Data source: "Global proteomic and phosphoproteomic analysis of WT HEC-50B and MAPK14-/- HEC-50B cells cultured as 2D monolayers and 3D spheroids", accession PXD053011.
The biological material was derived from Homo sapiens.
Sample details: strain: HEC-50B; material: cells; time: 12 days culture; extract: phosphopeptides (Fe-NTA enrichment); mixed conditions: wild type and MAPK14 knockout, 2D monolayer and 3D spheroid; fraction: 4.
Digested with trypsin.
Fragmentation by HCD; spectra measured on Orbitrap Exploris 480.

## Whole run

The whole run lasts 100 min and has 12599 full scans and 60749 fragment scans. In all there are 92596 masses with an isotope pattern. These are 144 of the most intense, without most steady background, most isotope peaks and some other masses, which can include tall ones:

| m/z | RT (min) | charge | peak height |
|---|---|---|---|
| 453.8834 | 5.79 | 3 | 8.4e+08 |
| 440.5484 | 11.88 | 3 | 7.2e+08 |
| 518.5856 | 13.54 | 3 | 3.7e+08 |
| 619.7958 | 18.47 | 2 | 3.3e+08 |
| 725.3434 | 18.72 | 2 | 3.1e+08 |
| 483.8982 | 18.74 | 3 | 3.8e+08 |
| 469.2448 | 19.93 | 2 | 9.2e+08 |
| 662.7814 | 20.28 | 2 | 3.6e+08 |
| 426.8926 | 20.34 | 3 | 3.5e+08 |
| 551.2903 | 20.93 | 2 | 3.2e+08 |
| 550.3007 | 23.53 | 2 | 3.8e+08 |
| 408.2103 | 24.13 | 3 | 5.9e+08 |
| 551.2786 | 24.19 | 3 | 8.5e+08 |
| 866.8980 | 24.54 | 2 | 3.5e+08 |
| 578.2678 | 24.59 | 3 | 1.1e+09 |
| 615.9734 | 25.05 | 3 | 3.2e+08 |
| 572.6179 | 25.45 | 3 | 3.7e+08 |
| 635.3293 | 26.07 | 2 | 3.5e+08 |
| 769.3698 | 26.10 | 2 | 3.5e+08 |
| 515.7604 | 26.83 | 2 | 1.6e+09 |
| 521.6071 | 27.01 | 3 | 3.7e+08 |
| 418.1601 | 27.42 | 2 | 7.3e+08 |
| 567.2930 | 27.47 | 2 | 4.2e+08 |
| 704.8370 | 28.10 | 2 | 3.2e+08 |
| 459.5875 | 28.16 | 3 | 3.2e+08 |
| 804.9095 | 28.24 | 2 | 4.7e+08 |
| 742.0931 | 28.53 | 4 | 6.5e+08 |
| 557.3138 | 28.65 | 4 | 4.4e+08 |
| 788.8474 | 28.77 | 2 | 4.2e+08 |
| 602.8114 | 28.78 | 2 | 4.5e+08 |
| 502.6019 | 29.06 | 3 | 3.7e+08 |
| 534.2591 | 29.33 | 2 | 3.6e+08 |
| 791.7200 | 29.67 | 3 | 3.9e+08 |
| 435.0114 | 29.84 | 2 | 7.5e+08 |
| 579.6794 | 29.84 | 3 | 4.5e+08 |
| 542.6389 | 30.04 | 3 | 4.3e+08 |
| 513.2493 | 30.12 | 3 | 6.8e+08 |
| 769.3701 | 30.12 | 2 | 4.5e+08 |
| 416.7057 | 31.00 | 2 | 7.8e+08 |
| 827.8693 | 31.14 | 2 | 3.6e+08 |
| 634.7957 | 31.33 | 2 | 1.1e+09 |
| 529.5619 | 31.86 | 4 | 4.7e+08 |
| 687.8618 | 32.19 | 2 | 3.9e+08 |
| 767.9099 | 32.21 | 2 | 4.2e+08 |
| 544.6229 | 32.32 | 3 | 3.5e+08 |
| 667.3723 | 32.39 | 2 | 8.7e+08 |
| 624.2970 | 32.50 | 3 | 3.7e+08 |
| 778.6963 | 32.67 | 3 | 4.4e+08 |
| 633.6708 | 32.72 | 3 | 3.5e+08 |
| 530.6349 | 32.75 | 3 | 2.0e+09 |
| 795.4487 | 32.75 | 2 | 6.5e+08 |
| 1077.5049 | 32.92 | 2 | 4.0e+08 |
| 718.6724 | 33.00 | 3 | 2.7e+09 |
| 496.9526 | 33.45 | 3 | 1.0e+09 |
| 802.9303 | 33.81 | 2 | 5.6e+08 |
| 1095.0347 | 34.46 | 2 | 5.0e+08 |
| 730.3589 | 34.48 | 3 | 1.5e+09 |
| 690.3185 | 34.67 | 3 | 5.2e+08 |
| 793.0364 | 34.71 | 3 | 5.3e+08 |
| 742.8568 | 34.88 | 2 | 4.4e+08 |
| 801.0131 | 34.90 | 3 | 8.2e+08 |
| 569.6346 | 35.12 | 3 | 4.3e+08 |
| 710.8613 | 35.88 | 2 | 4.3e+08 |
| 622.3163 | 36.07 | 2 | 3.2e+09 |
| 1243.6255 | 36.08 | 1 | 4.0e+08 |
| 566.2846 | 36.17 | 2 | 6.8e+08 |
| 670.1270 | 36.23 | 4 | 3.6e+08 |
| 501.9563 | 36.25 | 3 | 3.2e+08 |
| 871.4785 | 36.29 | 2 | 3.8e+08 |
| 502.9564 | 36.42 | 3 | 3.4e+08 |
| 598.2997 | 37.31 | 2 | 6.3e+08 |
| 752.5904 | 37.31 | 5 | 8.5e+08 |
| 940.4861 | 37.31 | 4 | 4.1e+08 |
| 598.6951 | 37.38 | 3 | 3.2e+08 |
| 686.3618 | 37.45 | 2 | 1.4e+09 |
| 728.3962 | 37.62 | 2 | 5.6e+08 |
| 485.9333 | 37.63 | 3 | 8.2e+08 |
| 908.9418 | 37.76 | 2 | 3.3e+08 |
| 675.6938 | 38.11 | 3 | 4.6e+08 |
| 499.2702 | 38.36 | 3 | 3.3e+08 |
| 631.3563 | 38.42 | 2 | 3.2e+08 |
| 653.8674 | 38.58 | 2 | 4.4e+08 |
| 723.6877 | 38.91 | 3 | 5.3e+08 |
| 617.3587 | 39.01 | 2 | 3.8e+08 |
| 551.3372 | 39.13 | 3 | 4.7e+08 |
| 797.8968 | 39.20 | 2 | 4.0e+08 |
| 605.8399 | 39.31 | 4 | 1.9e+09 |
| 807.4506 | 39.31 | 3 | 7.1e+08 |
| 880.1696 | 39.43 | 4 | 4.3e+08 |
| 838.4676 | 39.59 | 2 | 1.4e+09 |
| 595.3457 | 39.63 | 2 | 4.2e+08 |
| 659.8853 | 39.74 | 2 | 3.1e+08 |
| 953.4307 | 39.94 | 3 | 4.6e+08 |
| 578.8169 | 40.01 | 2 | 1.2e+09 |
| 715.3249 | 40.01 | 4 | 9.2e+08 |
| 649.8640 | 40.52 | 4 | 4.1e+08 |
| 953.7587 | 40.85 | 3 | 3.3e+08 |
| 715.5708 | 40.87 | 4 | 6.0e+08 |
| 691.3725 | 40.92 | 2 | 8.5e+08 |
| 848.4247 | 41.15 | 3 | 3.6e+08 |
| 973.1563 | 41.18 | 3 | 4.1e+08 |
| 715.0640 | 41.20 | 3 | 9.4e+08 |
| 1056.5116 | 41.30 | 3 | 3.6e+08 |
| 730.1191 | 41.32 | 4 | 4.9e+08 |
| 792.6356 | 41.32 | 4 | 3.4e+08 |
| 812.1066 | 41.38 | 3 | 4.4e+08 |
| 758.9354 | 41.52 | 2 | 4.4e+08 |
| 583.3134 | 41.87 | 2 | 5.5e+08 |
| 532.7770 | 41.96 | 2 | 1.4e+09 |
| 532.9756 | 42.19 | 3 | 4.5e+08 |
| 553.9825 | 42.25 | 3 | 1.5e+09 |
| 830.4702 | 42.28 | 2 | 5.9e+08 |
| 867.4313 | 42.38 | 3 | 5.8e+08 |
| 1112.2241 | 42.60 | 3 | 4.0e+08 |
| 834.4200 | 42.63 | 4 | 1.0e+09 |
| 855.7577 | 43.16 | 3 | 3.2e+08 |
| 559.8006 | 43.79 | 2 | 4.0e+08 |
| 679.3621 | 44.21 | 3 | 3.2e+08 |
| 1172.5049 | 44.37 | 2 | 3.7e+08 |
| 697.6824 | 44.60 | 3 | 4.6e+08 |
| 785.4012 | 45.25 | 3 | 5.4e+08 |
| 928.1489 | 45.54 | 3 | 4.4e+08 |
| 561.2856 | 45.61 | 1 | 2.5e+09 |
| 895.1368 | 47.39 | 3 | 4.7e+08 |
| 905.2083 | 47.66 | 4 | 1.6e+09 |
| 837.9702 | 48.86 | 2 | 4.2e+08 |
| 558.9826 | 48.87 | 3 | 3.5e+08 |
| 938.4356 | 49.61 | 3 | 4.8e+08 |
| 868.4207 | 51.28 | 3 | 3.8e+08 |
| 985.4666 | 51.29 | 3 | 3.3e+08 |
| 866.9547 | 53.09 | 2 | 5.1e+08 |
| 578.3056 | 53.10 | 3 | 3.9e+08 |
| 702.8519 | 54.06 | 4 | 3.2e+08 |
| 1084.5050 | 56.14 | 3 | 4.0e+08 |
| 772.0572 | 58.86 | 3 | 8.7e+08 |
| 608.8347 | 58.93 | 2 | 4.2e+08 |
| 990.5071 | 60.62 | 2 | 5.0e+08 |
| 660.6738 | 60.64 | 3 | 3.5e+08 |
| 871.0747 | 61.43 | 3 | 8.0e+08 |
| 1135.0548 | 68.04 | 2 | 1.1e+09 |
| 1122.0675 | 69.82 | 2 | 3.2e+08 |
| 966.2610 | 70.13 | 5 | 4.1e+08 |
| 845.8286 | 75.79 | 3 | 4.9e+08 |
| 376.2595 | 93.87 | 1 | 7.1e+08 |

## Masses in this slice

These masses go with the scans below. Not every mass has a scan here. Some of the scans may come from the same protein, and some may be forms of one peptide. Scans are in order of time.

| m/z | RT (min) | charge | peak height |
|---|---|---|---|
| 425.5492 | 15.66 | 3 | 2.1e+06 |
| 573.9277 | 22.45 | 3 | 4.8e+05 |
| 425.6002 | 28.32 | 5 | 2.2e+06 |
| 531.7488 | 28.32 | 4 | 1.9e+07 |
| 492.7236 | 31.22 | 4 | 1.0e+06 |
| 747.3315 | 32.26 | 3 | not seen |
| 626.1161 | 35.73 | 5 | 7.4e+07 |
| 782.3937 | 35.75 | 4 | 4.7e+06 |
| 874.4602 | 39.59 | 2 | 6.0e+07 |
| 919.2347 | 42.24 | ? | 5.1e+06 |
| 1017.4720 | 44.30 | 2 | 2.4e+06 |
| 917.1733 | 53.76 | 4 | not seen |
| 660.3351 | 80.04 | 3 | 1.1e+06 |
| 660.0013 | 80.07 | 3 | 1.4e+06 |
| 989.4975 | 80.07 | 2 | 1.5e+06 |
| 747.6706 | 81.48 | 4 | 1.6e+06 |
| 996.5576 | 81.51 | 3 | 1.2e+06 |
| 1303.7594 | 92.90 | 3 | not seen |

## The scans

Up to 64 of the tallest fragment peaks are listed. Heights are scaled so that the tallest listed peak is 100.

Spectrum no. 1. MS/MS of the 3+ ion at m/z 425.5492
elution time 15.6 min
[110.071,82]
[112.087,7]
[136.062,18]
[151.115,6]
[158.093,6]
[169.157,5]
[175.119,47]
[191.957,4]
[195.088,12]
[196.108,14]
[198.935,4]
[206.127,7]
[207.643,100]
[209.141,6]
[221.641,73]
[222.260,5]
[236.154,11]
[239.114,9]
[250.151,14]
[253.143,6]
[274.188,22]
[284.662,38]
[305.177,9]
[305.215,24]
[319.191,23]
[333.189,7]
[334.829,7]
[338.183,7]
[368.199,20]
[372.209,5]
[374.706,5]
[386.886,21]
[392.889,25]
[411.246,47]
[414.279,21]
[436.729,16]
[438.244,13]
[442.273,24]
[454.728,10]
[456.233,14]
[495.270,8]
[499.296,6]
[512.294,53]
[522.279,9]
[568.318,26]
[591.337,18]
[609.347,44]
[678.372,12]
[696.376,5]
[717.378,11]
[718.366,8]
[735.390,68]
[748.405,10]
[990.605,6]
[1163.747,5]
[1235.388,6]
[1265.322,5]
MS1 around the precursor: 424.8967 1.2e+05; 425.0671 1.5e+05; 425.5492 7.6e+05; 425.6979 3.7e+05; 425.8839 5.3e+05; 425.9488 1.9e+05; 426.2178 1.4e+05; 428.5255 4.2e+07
Assignments: {"175.119": "y1", "274.188": "y2", "411.246": "y3", "206.127": "y3^2", "512.294": "y4", "609.347": "y5", "305.177": "y5^2", "442.273": "b1", "221.641": "b1^2", "499.296": "b2", "250.151": "b2^2", "158.093": "y1-NH3", "495.270": "y4-NH3", "591.337": "y5-H2O", "678.372": "y6-H3PO4", "735.390": "y7-H3PO4", "368.199": "y7-H3PO4^2", "568.318": "b3-H3PO4", "284.662": "b3-H3PO4^2", "333.189": "b4-H3PO4^2", "414.279": "a1", "392.889": "p-H3PO4^3", "239.114": "internal TH", "338.183": "internal THV", "110.071": "immonium H", "112.087": "immonium R-NH3", "305.215": "intact tag"}
Putative peptide: (+304.21)-HGS(+79.97)PTHVR
ID confidence: 99%

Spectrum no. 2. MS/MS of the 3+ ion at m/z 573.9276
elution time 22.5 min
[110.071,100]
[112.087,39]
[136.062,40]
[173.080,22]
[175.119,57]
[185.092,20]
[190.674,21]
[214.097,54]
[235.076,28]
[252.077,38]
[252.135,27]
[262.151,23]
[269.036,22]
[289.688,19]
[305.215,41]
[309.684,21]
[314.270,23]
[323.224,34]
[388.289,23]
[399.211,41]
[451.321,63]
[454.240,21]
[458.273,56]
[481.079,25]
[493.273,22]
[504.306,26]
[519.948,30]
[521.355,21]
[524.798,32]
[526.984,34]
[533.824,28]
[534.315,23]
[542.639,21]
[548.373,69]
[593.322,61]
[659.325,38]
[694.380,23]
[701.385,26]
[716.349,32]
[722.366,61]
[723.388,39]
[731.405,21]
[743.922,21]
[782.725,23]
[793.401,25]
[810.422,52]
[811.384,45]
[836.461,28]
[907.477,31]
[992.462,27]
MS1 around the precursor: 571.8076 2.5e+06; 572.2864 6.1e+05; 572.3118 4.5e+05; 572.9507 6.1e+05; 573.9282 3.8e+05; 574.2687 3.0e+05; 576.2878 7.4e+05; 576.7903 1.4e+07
Assignments: {"175.119": "y1", "262.151": "y2", "399.211": "y3", "659.325": "y5", "593.322": "b3", "722.366": "b4", "793.401": "b5", "110.071": "immonium H", "112.087": "immonium R-NH3", "305.215": "intact tag"}
Putative peptide: (+304.21)-SSNEATS(+79.97)PYHSR
ID confidence: 90%
Other contenders: (+304.21)-SSNEAT(+79.97)SPYHSR (5%)

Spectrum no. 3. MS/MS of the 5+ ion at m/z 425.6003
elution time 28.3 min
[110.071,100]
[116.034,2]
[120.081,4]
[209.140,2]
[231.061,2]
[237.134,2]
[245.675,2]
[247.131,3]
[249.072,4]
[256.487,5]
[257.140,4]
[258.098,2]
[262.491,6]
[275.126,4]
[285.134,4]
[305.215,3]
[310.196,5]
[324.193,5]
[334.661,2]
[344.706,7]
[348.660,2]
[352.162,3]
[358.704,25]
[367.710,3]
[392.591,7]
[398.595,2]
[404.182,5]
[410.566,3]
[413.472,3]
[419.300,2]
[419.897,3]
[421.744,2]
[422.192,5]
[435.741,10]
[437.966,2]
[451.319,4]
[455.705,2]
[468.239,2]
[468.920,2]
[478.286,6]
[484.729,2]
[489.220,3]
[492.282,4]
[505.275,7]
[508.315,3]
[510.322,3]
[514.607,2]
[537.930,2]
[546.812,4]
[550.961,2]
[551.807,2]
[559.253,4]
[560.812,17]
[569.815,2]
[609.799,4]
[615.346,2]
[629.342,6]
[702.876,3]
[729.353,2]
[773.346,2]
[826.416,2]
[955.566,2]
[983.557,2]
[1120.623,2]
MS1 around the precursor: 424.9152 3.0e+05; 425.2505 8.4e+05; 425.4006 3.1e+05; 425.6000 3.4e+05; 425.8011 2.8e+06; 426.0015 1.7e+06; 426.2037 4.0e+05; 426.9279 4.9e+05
Assignments: {"249.072": "y2", "324.193": "b3^2", "484.729": "b6^2", "609.799": "b8^2", "116.034": "y1-H2O", "231.061": "y2-H2O", "358.704": "b4-H3PO4^2", "435.741": "b6-H3PO4^2", "983.557": "b7-H3PO4", "492.282": "b7-H3PO4^2", "1120.623": "b8-H3PO4", "560.812": "b8-H3PO4^2", "629.342": "b9-H3PO4^2", "702.876": "b10-H3PO4^2", "422.192": "p-NH3^5", "209.140": "internal HV-CO", "237.134": "internal HV", "247.131": "internal HH-CO", "257.140": "internal HF-CO", "275.126": "internal HH", "285.134": "internal HF", "352.162": "internal HVD", "489.220": "internal HHVD", "559.253": "internal HHFH", "110.071": "immonium H", "120.081": "immonium F", "305.215": "intact tag"}
Putative peptide: (+304.21)-RGES(+79.97)PGLHHFHHVDD
ID confidence: 99%

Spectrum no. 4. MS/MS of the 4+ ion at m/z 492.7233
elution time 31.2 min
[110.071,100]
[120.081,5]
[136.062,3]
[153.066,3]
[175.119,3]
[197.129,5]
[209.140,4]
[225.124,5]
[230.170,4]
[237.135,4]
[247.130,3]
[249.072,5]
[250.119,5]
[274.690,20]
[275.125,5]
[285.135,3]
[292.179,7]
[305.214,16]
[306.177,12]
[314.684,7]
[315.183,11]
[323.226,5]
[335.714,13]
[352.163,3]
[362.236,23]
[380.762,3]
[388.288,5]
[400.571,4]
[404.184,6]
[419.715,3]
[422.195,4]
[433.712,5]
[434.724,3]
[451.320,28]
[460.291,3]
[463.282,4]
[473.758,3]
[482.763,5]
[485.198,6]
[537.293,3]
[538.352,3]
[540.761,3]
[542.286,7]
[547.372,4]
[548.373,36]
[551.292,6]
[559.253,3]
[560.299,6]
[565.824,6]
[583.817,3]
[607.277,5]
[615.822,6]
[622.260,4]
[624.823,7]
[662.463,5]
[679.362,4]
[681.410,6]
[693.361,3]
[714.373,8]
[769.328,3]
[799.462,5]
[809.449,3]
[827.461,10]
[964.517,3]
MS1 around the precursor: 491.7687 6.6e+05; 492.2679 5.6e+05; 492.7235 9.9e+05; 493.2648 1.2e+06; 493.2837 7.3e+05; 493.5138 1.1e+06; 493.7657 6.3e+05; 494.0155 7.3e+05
Assignments: {"249.072": "y2", "485.198": "y4", "622.260": "y5", "769.328": "y6", "607.277": "y10^2", "362.236": "b1", "560.299": "b3-H3PO4", "714.373": "b5-H3PO4", "827.461": "b6-H3PO4", "964.517": "b7-H3PO4", "482.763": "b7-H3PO4^2", "551.292": "b8-H3PO4^2", "624.823": "b9-H3PO4^2", "693.361": "b10-H3PO4^2", "463.282": "a2", "352.163": "internal HVD", "422.195": "internal HHF", "542.286": "internal PGLHH", "559.253": "internal HHFH", "110.071": "immonium H", "120.081": "immonium F", "305.214": "intact tag"}
Putative peptide: (+304.21)-GES(+79.97)PGLHHFHHVDD
ID confidence: 99%

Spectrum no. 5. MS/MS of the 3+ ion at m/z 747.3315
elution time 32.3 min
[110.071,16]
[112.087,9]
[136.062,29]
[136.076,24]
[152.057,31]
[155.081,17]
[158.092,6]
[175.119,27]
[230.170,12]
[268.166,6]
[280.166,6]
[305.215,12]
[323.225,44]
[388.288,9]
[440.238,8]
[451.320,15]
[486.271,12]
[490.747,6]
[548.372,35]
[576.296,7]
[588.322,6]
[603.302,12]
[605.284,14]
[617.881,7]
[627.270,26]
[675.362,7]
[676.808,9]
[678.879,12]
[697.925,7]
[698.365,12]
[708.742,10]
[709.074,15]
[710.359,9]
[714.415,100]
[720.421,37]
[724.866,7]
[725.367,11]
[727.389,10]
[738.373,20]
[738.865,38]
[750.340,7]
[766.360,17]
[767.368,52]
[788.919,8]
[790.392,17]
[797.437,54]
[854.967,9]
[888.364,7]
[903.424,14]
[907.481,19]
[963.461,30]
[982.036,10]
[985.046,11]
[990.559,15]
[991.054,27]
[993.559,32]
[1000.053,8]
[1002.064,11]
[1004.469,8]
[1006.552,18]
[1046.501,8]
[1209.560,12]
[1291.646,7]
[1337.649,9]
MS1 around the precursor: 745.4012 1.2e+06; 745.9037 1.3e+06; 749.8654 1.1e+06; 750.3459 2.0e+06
Assignments: {"175.119": "y1", "440.238": "y3", "603.302": "y4", "766.360": "y5", "903.424": "y6", "1004.469": "y7", "676.808": "y10^2", "888.364": "b5", "158.092": "y1-NH3", "576.296": "b3-H3PO4", "675.362": "b4-H3PO4", "790.392": "b5-H3PO4", "110.071": "immonium H", "112.087": "immonium R-NH3", "136.076": "immonium Y", "305.215": "intact tag"}
Putative peptide: (+304.21)-S(+79.97)DSVDYGQTHYYHQR
ID confidence: 60%
Other contenders: (+304.21)-SDS(+79.97)VDYGQTHYYHQR (35%)

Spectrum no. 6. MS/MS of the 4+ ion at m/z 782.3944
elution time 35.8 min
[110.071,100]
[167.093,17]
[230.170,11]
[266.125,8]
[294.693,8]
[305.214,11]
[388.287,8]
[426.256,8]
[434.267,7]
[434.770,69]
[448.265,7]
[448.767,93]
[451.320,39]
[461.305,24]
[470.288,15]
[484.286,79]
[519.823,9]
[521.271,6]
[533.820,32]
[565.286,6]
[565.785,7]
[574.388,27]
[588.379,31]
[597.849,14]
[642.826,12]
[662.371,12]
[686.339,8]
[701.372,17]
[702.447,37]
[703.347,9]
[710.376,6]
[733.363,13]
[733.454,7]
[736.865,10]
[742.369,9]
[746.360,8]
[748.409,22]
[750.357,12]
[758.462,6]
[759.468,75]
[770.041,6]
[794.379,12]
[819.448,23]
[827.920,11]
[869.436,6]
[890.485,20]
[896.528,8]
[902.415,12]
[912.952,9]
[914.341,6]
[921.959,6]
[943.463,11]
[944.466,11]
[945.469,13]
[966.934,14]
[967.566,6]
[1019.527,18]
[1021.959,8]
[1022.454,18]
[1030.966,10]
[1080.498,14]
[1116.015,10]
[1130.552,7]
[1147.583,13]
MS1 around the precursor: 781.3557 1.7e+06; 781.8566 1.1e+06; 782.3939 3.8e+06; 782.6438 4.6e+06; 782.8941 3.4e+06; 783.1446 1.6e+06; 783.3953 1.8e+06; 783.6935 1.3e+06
Assignments: {"451.320": "y1", "588.379": "y2", "294.693": "y2^2", "748.409": "y3", "819.448": "y4", "890.485": "y5", "1019.527": "y6", "1147.583": "y7", "642.826": "y8^2", "686.339": "y9^2", "736.865": "y10^2", "794.379": "y11^2", "902.415": "y13^2", "966.934": "y14^2", "1030.966": "y15^2", "1080.498": "y16^2", "1116.015": "y17^2", "461.305": "b2", "574.388": "b3", "702.447": "b4", "759.468": "b5", "896.528": "b6", "448.767": "b6^2", "967.566": "b7", "484.286": "b7^2", "533.820": "b8^2", "597.849": "b9^2", "662.371": "b10^2", "827.920": "b13^2", "921.959": "b15^2", "703.347": "b17^3", "746.360": "b18^3", "770.041": "b19^3", "1130.552": "y7-NH3", "565.286": "y7-H2O^2", "565.785": "y7-NH3^2", "1021.959": "y15-H2O^2", "1022.454": "y15-NH3^2", "869.436": "b14-H2O^2", "912.952": "b15-H2O^2", "266.125": "internal HQ", "110.071": "immonium H", "305.214": "intact tag"}
Putative peptide: (+304.21)-GVLQGHAVQETDDTSHQEAAC(+57.02)HK(+304.21)
ID confidence: 99%

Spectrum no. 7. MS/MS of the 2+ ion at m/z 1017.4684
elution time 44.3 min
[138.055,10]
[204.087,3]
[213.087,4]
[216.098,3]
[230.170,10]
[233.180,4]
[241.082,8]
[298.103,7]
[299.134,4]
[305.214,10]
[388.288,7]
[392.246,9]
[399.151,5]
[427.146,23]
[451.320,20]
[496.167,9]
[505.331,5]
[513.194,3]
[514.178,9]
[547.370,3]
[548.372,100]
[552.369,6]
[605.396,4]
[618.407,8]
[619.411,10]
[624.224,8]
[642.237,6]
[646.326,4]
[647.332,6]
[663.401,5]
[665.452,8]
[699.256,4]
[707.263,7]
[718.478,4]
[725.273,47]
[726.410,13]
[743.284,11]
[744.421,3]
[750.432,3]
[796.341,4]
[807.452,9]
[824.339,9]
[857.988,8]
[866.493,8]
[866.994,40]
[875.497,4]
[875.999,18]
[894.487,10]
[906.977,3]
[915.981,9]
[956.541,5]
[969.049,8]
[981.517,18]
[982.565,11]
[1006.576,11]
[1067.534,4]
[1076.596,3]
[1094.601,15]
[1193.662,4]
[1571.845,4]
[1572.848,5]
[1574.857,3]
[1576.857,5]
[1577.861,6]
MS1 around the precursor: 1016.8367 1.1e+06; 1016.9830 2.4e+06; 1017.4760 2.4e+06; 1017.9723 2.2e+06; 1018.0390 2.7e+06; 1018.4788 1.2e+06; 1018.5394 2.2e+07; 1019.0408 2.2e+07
Assignments: {"451.320": "y1", "548.372": "y2", "663.401": "y3", "750.432": "y4", "807.452": "y5", "894.487": "y6", "981.517": "y7", "1094.601": "y8", "1193.662": "y9", "1076.596": "y8-H2O", "241.082": "b2-H3PO4", "298.103": "b3-H3PO4", "427.146": "b4-H3PO4", "514.178": "b5-H3PO4", "642.237": "b6-H3PO4", "743.284": "b7-H3PO4", "305.214": "intact tag"}
Putative peptide: (+42.01)-S(+79.97)EGESQTVLSSGSDPK(+304.21)
ID confidence: 98%

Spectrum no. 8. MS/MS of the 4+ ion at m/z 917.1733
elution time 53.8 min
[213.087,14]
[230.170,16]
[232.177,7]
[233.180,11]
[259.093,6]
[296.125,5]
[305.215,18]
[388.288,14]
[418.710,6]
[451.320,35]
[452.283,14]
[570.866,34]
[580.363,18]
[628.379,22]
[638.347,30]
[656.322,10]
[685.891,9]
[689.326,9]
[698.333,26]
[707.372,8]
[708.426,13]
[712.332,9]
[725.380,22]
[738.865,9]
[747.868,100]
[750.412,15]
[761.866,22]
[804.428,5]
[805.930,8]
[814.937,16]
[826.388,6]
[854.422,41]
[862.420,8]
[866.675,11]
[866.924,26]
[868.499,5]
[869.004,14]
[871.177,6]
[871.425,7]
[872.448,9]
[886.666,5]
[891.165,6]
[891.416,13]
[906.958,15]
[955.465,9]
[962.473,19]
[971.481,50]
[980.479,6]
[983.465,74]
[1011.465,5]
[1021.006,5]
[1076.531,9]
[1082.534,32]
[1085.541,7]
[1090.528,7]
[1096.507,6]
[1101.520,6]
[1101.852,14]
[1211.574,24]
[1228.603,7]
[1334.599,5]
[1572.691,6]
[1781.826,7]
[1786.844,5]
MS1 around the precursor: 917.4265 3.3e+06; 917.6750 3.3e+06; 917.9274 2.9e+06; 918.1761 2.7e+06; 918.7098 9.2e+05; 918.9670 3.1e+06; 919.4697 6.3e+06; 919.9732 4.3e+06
Assignments: -
Putative peptide: unassigned

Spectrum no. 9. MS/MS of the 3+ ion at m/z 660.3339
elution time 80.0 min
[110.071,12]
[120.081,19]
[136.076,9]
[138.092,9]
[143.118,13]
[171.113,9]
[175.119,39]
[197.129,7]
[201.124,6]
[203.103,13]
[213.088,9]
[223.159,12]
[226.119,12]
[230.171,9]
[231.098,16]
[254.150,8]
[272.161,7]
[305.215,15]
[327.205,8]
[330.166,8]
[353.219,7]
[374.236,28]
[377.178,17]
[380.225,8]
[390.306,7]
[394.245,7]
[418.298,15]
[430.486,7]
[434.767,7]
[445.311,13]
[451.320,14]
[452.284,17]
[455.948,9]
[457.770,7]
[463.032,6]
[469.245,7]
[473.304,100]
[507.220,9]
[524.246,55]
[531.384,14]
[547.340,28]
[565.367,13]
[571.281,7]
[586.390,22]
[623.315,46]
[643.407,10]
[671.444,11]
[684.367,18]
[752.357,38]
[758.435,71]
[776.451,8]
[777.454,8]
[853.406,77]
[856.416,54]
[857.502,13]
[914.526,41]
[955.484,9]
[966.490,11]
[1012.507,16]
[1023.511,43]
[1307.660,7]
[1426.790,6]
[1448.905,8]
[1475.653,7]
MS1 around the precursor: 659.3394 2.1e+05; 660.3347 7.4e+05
Assignments: {"175.119": "y1", "377.178": "y3", "524.246": "y4", "623.315": "y5", "752.357": "y6", "853.406": "y7", "966.490": "y8", "1023.511": "y9", "571.281": "b2", "684.367": "b3", "856.416": "b5", "955.484": "b6", "1012.507": "b7", "507.220": "y4-NH3", "473.304": "b2-H3PO4", "586.390": "b3-H3PO4", "643.407": "b4-H3PO4", "758.435": "b5-H3PO4", "857.502": "b6-H3PO4", "914.526": "b7-H3PO4", "143.118": "internal LG-CO", "171.113": "internal LG", "203.103": "internal TE-CO", "213.088": "internal TE-H2O", "231.098": "internal TE", "254.150": "internal GIT-H2O", "272.161": "internal GIT", "330.166": "internal TEV", "120.081": "immonium F", "305.215": "intact tag"}
Putative peptide: (+304.21)-S(+79.97)VLGDVGITEVFSDR with an M+1 precursor
ID confidence: 99%

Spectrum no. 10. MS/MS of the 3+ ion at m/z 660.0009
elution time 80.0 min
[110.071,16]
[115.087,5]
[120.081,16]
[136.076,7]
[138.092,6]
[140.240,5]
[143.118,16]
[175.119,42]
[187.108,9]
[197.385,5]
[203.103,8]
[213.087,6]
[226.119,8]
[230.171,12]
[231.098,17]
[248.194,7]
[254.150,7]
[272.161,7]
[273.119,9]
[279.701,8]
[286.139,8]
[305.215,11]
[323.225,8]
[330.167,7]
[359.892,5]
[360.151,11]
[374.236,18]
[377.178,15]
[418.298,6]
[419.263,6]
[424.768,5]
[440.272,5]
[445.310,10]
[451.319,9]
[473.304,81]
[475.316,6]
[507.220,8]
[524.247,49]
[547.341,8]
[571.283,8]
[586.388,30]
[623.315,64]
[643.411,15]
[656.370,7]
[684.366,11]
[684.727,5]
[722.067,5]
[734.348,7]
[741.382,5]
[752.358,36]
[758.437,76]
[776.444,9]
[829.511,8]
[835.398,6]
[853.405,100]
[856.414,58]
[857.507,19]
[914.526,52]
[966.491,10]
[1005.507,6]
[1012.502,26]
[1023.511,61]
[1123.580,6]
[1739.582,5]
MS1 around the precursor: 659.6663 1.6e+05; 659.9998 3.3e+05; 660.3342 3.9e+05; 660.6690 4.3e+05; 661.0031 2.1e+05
Assignments: {"175.119": "y1", "377.178": "y3", "524.247": "y4", "623.315": "y5", "752.358": "y6", "853.405": "y7", "966.491": "y8", "1023.511": "y9", "571.283": "b2", "684.366": "b3", "741.382": "b4", "856.414": "b5", "1012.502": "b7", "273.119": "y2-NH3", "360.151": "y3-NH3", "507.220": "y4-NH3", "734.348": "y6-H2O", "835.398": "y7-H2O", "1005.507": "y9-H2O", "473.304": "b2-H3PO4", "586.388": "b3-H3PO4", "643.411": "b4-H3PO4", "758.437": "b5-H3PO4", "857.507": "b6-H3PO4", "914.526": "b7-H3PO4", "656.370": "a3", "203.103": "internal TE-CO", "213.087": "internal TE-H2O", "231.098": "internal TE", "254.150": "internal GIT-H2O", "272.161": "internal GIT", "286.139": "internal LGD", "330.167": "internal TEV", "120.081": "immonium F", "305.215": "intact tag"}
Putative peptide: (+304.21)-S(+79.97)VLGDVGITEVFSDR
ID confidence: 99%

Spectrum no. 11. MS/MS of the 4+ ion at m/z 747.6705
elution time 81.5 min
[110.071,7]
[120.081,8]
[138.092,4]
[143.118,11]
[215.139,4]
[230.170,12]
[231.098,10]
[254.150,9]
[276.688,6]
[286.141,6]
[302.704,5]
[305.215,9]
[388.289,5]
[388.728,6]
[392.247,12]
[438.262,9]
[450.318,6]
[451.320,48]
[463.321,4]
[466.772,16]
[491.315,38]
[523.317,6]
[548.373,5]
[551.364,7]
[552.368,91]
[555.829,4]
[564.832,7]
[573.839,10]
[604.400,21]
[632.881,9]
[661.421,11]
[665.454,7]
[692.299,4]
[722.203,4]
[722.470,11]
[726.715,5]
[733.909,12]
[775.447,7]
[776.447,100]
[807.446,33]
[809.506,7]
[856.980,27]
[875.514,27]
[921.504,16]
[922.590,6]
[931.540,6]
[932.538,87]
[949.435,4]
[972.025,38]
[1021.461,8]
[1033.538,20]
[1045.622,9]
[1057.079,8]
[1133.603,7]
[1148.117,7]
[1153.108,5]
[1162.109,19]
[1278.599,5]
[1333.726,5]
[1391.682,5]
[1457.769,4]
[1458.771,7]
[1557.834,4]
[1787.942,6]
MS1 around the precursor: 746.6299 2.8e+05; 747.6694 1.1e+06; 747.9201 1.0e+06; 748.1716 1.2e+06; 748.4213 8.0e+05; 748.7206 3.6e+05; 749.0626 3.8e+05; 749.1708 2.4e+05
Assignments: {"451.320": "y1", "552.368": "y2", "276.688": "y2^2", "665.454": "y3", "722.470": "y4", "809.506": "y5", "922.590": "y6", "632.881": "y9^2", "733.909": "y11^2", "807.446": "y12^2", "856.980": "y13^2", "921.504": "y14^2", "972.025": "y15^2", "1057.079": "y17^2", "392.247": "b1", "491.315": "b2", "604.400": "b3", "661.421": "b4", "776.447": "b5", "875.514": "b6", "932.538": "b7", "1045.622": "b8", "1033.538": "b17^2", "1133.603": "b19^2", "1162.109": "b20^2", "1153.108": "b20-H2O^2", "463.321": "a2", "215.139": "internal IT", "231.098": "internal TE", "286.141": "internal LGD", "120.081": "immonium F", "305.215": "intact tag"}
Putative peptide: (+304.21)-SVLGDVGITEVFSDRADLSGITK(+304.21)
ID confidence: 99%

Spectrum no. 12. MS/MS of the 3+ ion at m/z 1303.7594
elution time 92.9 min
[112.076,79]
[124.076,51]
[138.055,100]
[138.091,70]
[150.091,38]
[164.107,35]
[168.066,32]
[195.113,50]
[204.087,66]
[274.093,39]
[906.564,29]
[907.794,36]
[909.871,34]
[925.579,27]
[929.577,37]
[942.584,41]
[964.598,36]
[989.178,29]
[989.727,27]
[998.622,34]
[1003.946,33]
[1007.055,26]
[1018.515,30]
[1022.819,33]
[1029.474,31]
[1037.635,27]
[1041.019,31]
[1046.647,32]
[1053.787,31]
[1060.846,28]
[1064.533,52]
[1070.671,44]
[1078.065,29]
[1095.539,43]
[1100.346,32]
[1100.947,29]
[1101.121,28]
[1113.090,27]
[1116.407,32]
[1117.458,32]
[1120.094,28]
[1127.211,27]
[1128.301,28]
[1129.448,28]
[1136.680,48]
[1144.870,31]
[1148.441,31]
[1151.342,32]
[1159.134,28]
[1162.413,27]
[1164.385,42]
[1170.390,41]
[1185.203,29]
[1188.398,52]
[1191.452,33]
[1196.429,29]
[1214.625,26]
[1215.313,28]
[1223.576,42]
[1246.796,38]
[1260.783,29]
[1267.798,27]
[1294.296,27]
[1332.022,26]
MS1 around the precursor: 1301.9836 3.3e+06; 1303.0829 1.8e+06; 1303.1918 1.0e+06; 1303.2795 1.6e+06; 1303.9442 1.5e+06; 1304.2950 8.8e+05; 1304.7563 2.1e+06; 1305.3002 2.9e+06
Assignments: -
Putative peptide: unidentified

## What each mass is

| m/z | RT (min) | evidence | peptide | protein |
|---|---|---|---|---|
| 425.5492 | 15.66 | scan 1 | (+304.21)-HGS(+79.97)PTHVR | RPRD2 |
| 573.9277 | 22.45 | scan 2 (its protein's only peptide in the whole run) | (+304.21)-SSNEATS(+79.97)PYHSR (site uncertain) | KDM7A (rests on one peptide) |
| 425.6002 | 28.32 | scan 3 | (+304.21)-RGES(+79.97)PGLHHFHHVDD | RPRD2 |
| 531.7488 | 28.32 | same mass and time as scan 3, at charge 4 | (+304.21)-RGES(+79.97)PGLHHFHHVDD | RPRD2 |
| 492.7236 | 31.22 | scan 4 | (+304.21)-GES(+79.97)PGLHHFHHVDD | RPRD2 |
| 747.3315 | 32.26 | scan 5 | (+304.21)-S(+79.97)DSVDYGQTHYYHQR (site uncertain) | SAMD4A |
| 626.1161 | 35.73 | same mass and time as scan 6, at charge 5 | (+304.21)-GVLQGHAVQETDDTSHQEAAC(+57.02)HK(+304.21) | SERPINA1 of Bos taurus, a contaminant |
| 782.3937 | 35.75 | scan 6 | (+304.21)-GVLQGHAVQETDDTSHQEAAC(+57.02)HK(+304.21) | SERPINA1 of Bos taurus, a contaminant |
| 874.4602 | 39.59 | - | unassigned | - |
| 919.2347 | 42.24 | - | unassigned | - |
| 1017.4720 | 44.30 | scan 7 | (+42.01)-S(+79.97)EGESQTVLSSGSDPK(+304.21) | NRBP1 |
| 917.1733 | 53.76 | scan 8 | unassigned | - |
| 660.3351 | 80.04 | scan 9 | (+304.21)-S(+79.97)VLGDVGITEVFSDR with an M+1 precursor | SERPINA1 of Bos taurus, a contaminant |
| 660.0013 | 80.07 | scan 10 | (+304.21)-S(+79.97)VLGDVGITEVFSDR | SERPINA1 of Bos taurus, a contaminant |
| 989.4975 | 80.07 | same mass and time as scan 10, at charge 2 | (+304.21)-S(+79.97)VLGDVGITEVFSDR | SERPINA1 of Bos taurus, a contaminant |
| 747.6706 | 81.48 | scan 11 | (+304.21)-SVLGDVGITEVFSDRADLSGITK(+304.21) | SERPINA1 of Bos taurus, a contaminant |
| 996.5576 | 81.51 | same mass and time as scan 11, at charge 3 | (+304.21)-SVLGDVGITEVFSDRADLSGITK(+304.21) | SERPINA1 of Bos taurus, a contaminant |
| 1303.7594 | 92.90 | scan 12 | unassigned | - |

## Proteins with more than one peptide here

- Scans 1, 3 and 4: 3 peptides of Isoform 5 of Regulation of nuclear pre-mRNA domain-containing protein 2 (RPRD2, Q5VT52-5). These scans cover residues 912-934 of its 934 residues.
- Scans 6, 9, 10 and 11: 3 peptides of Alpha-1-antiproteinase (SERPINA1, P34955, Bos taurus), a common contaminant. These scans cover residues 25-47 and 323-345 of its 416 residues.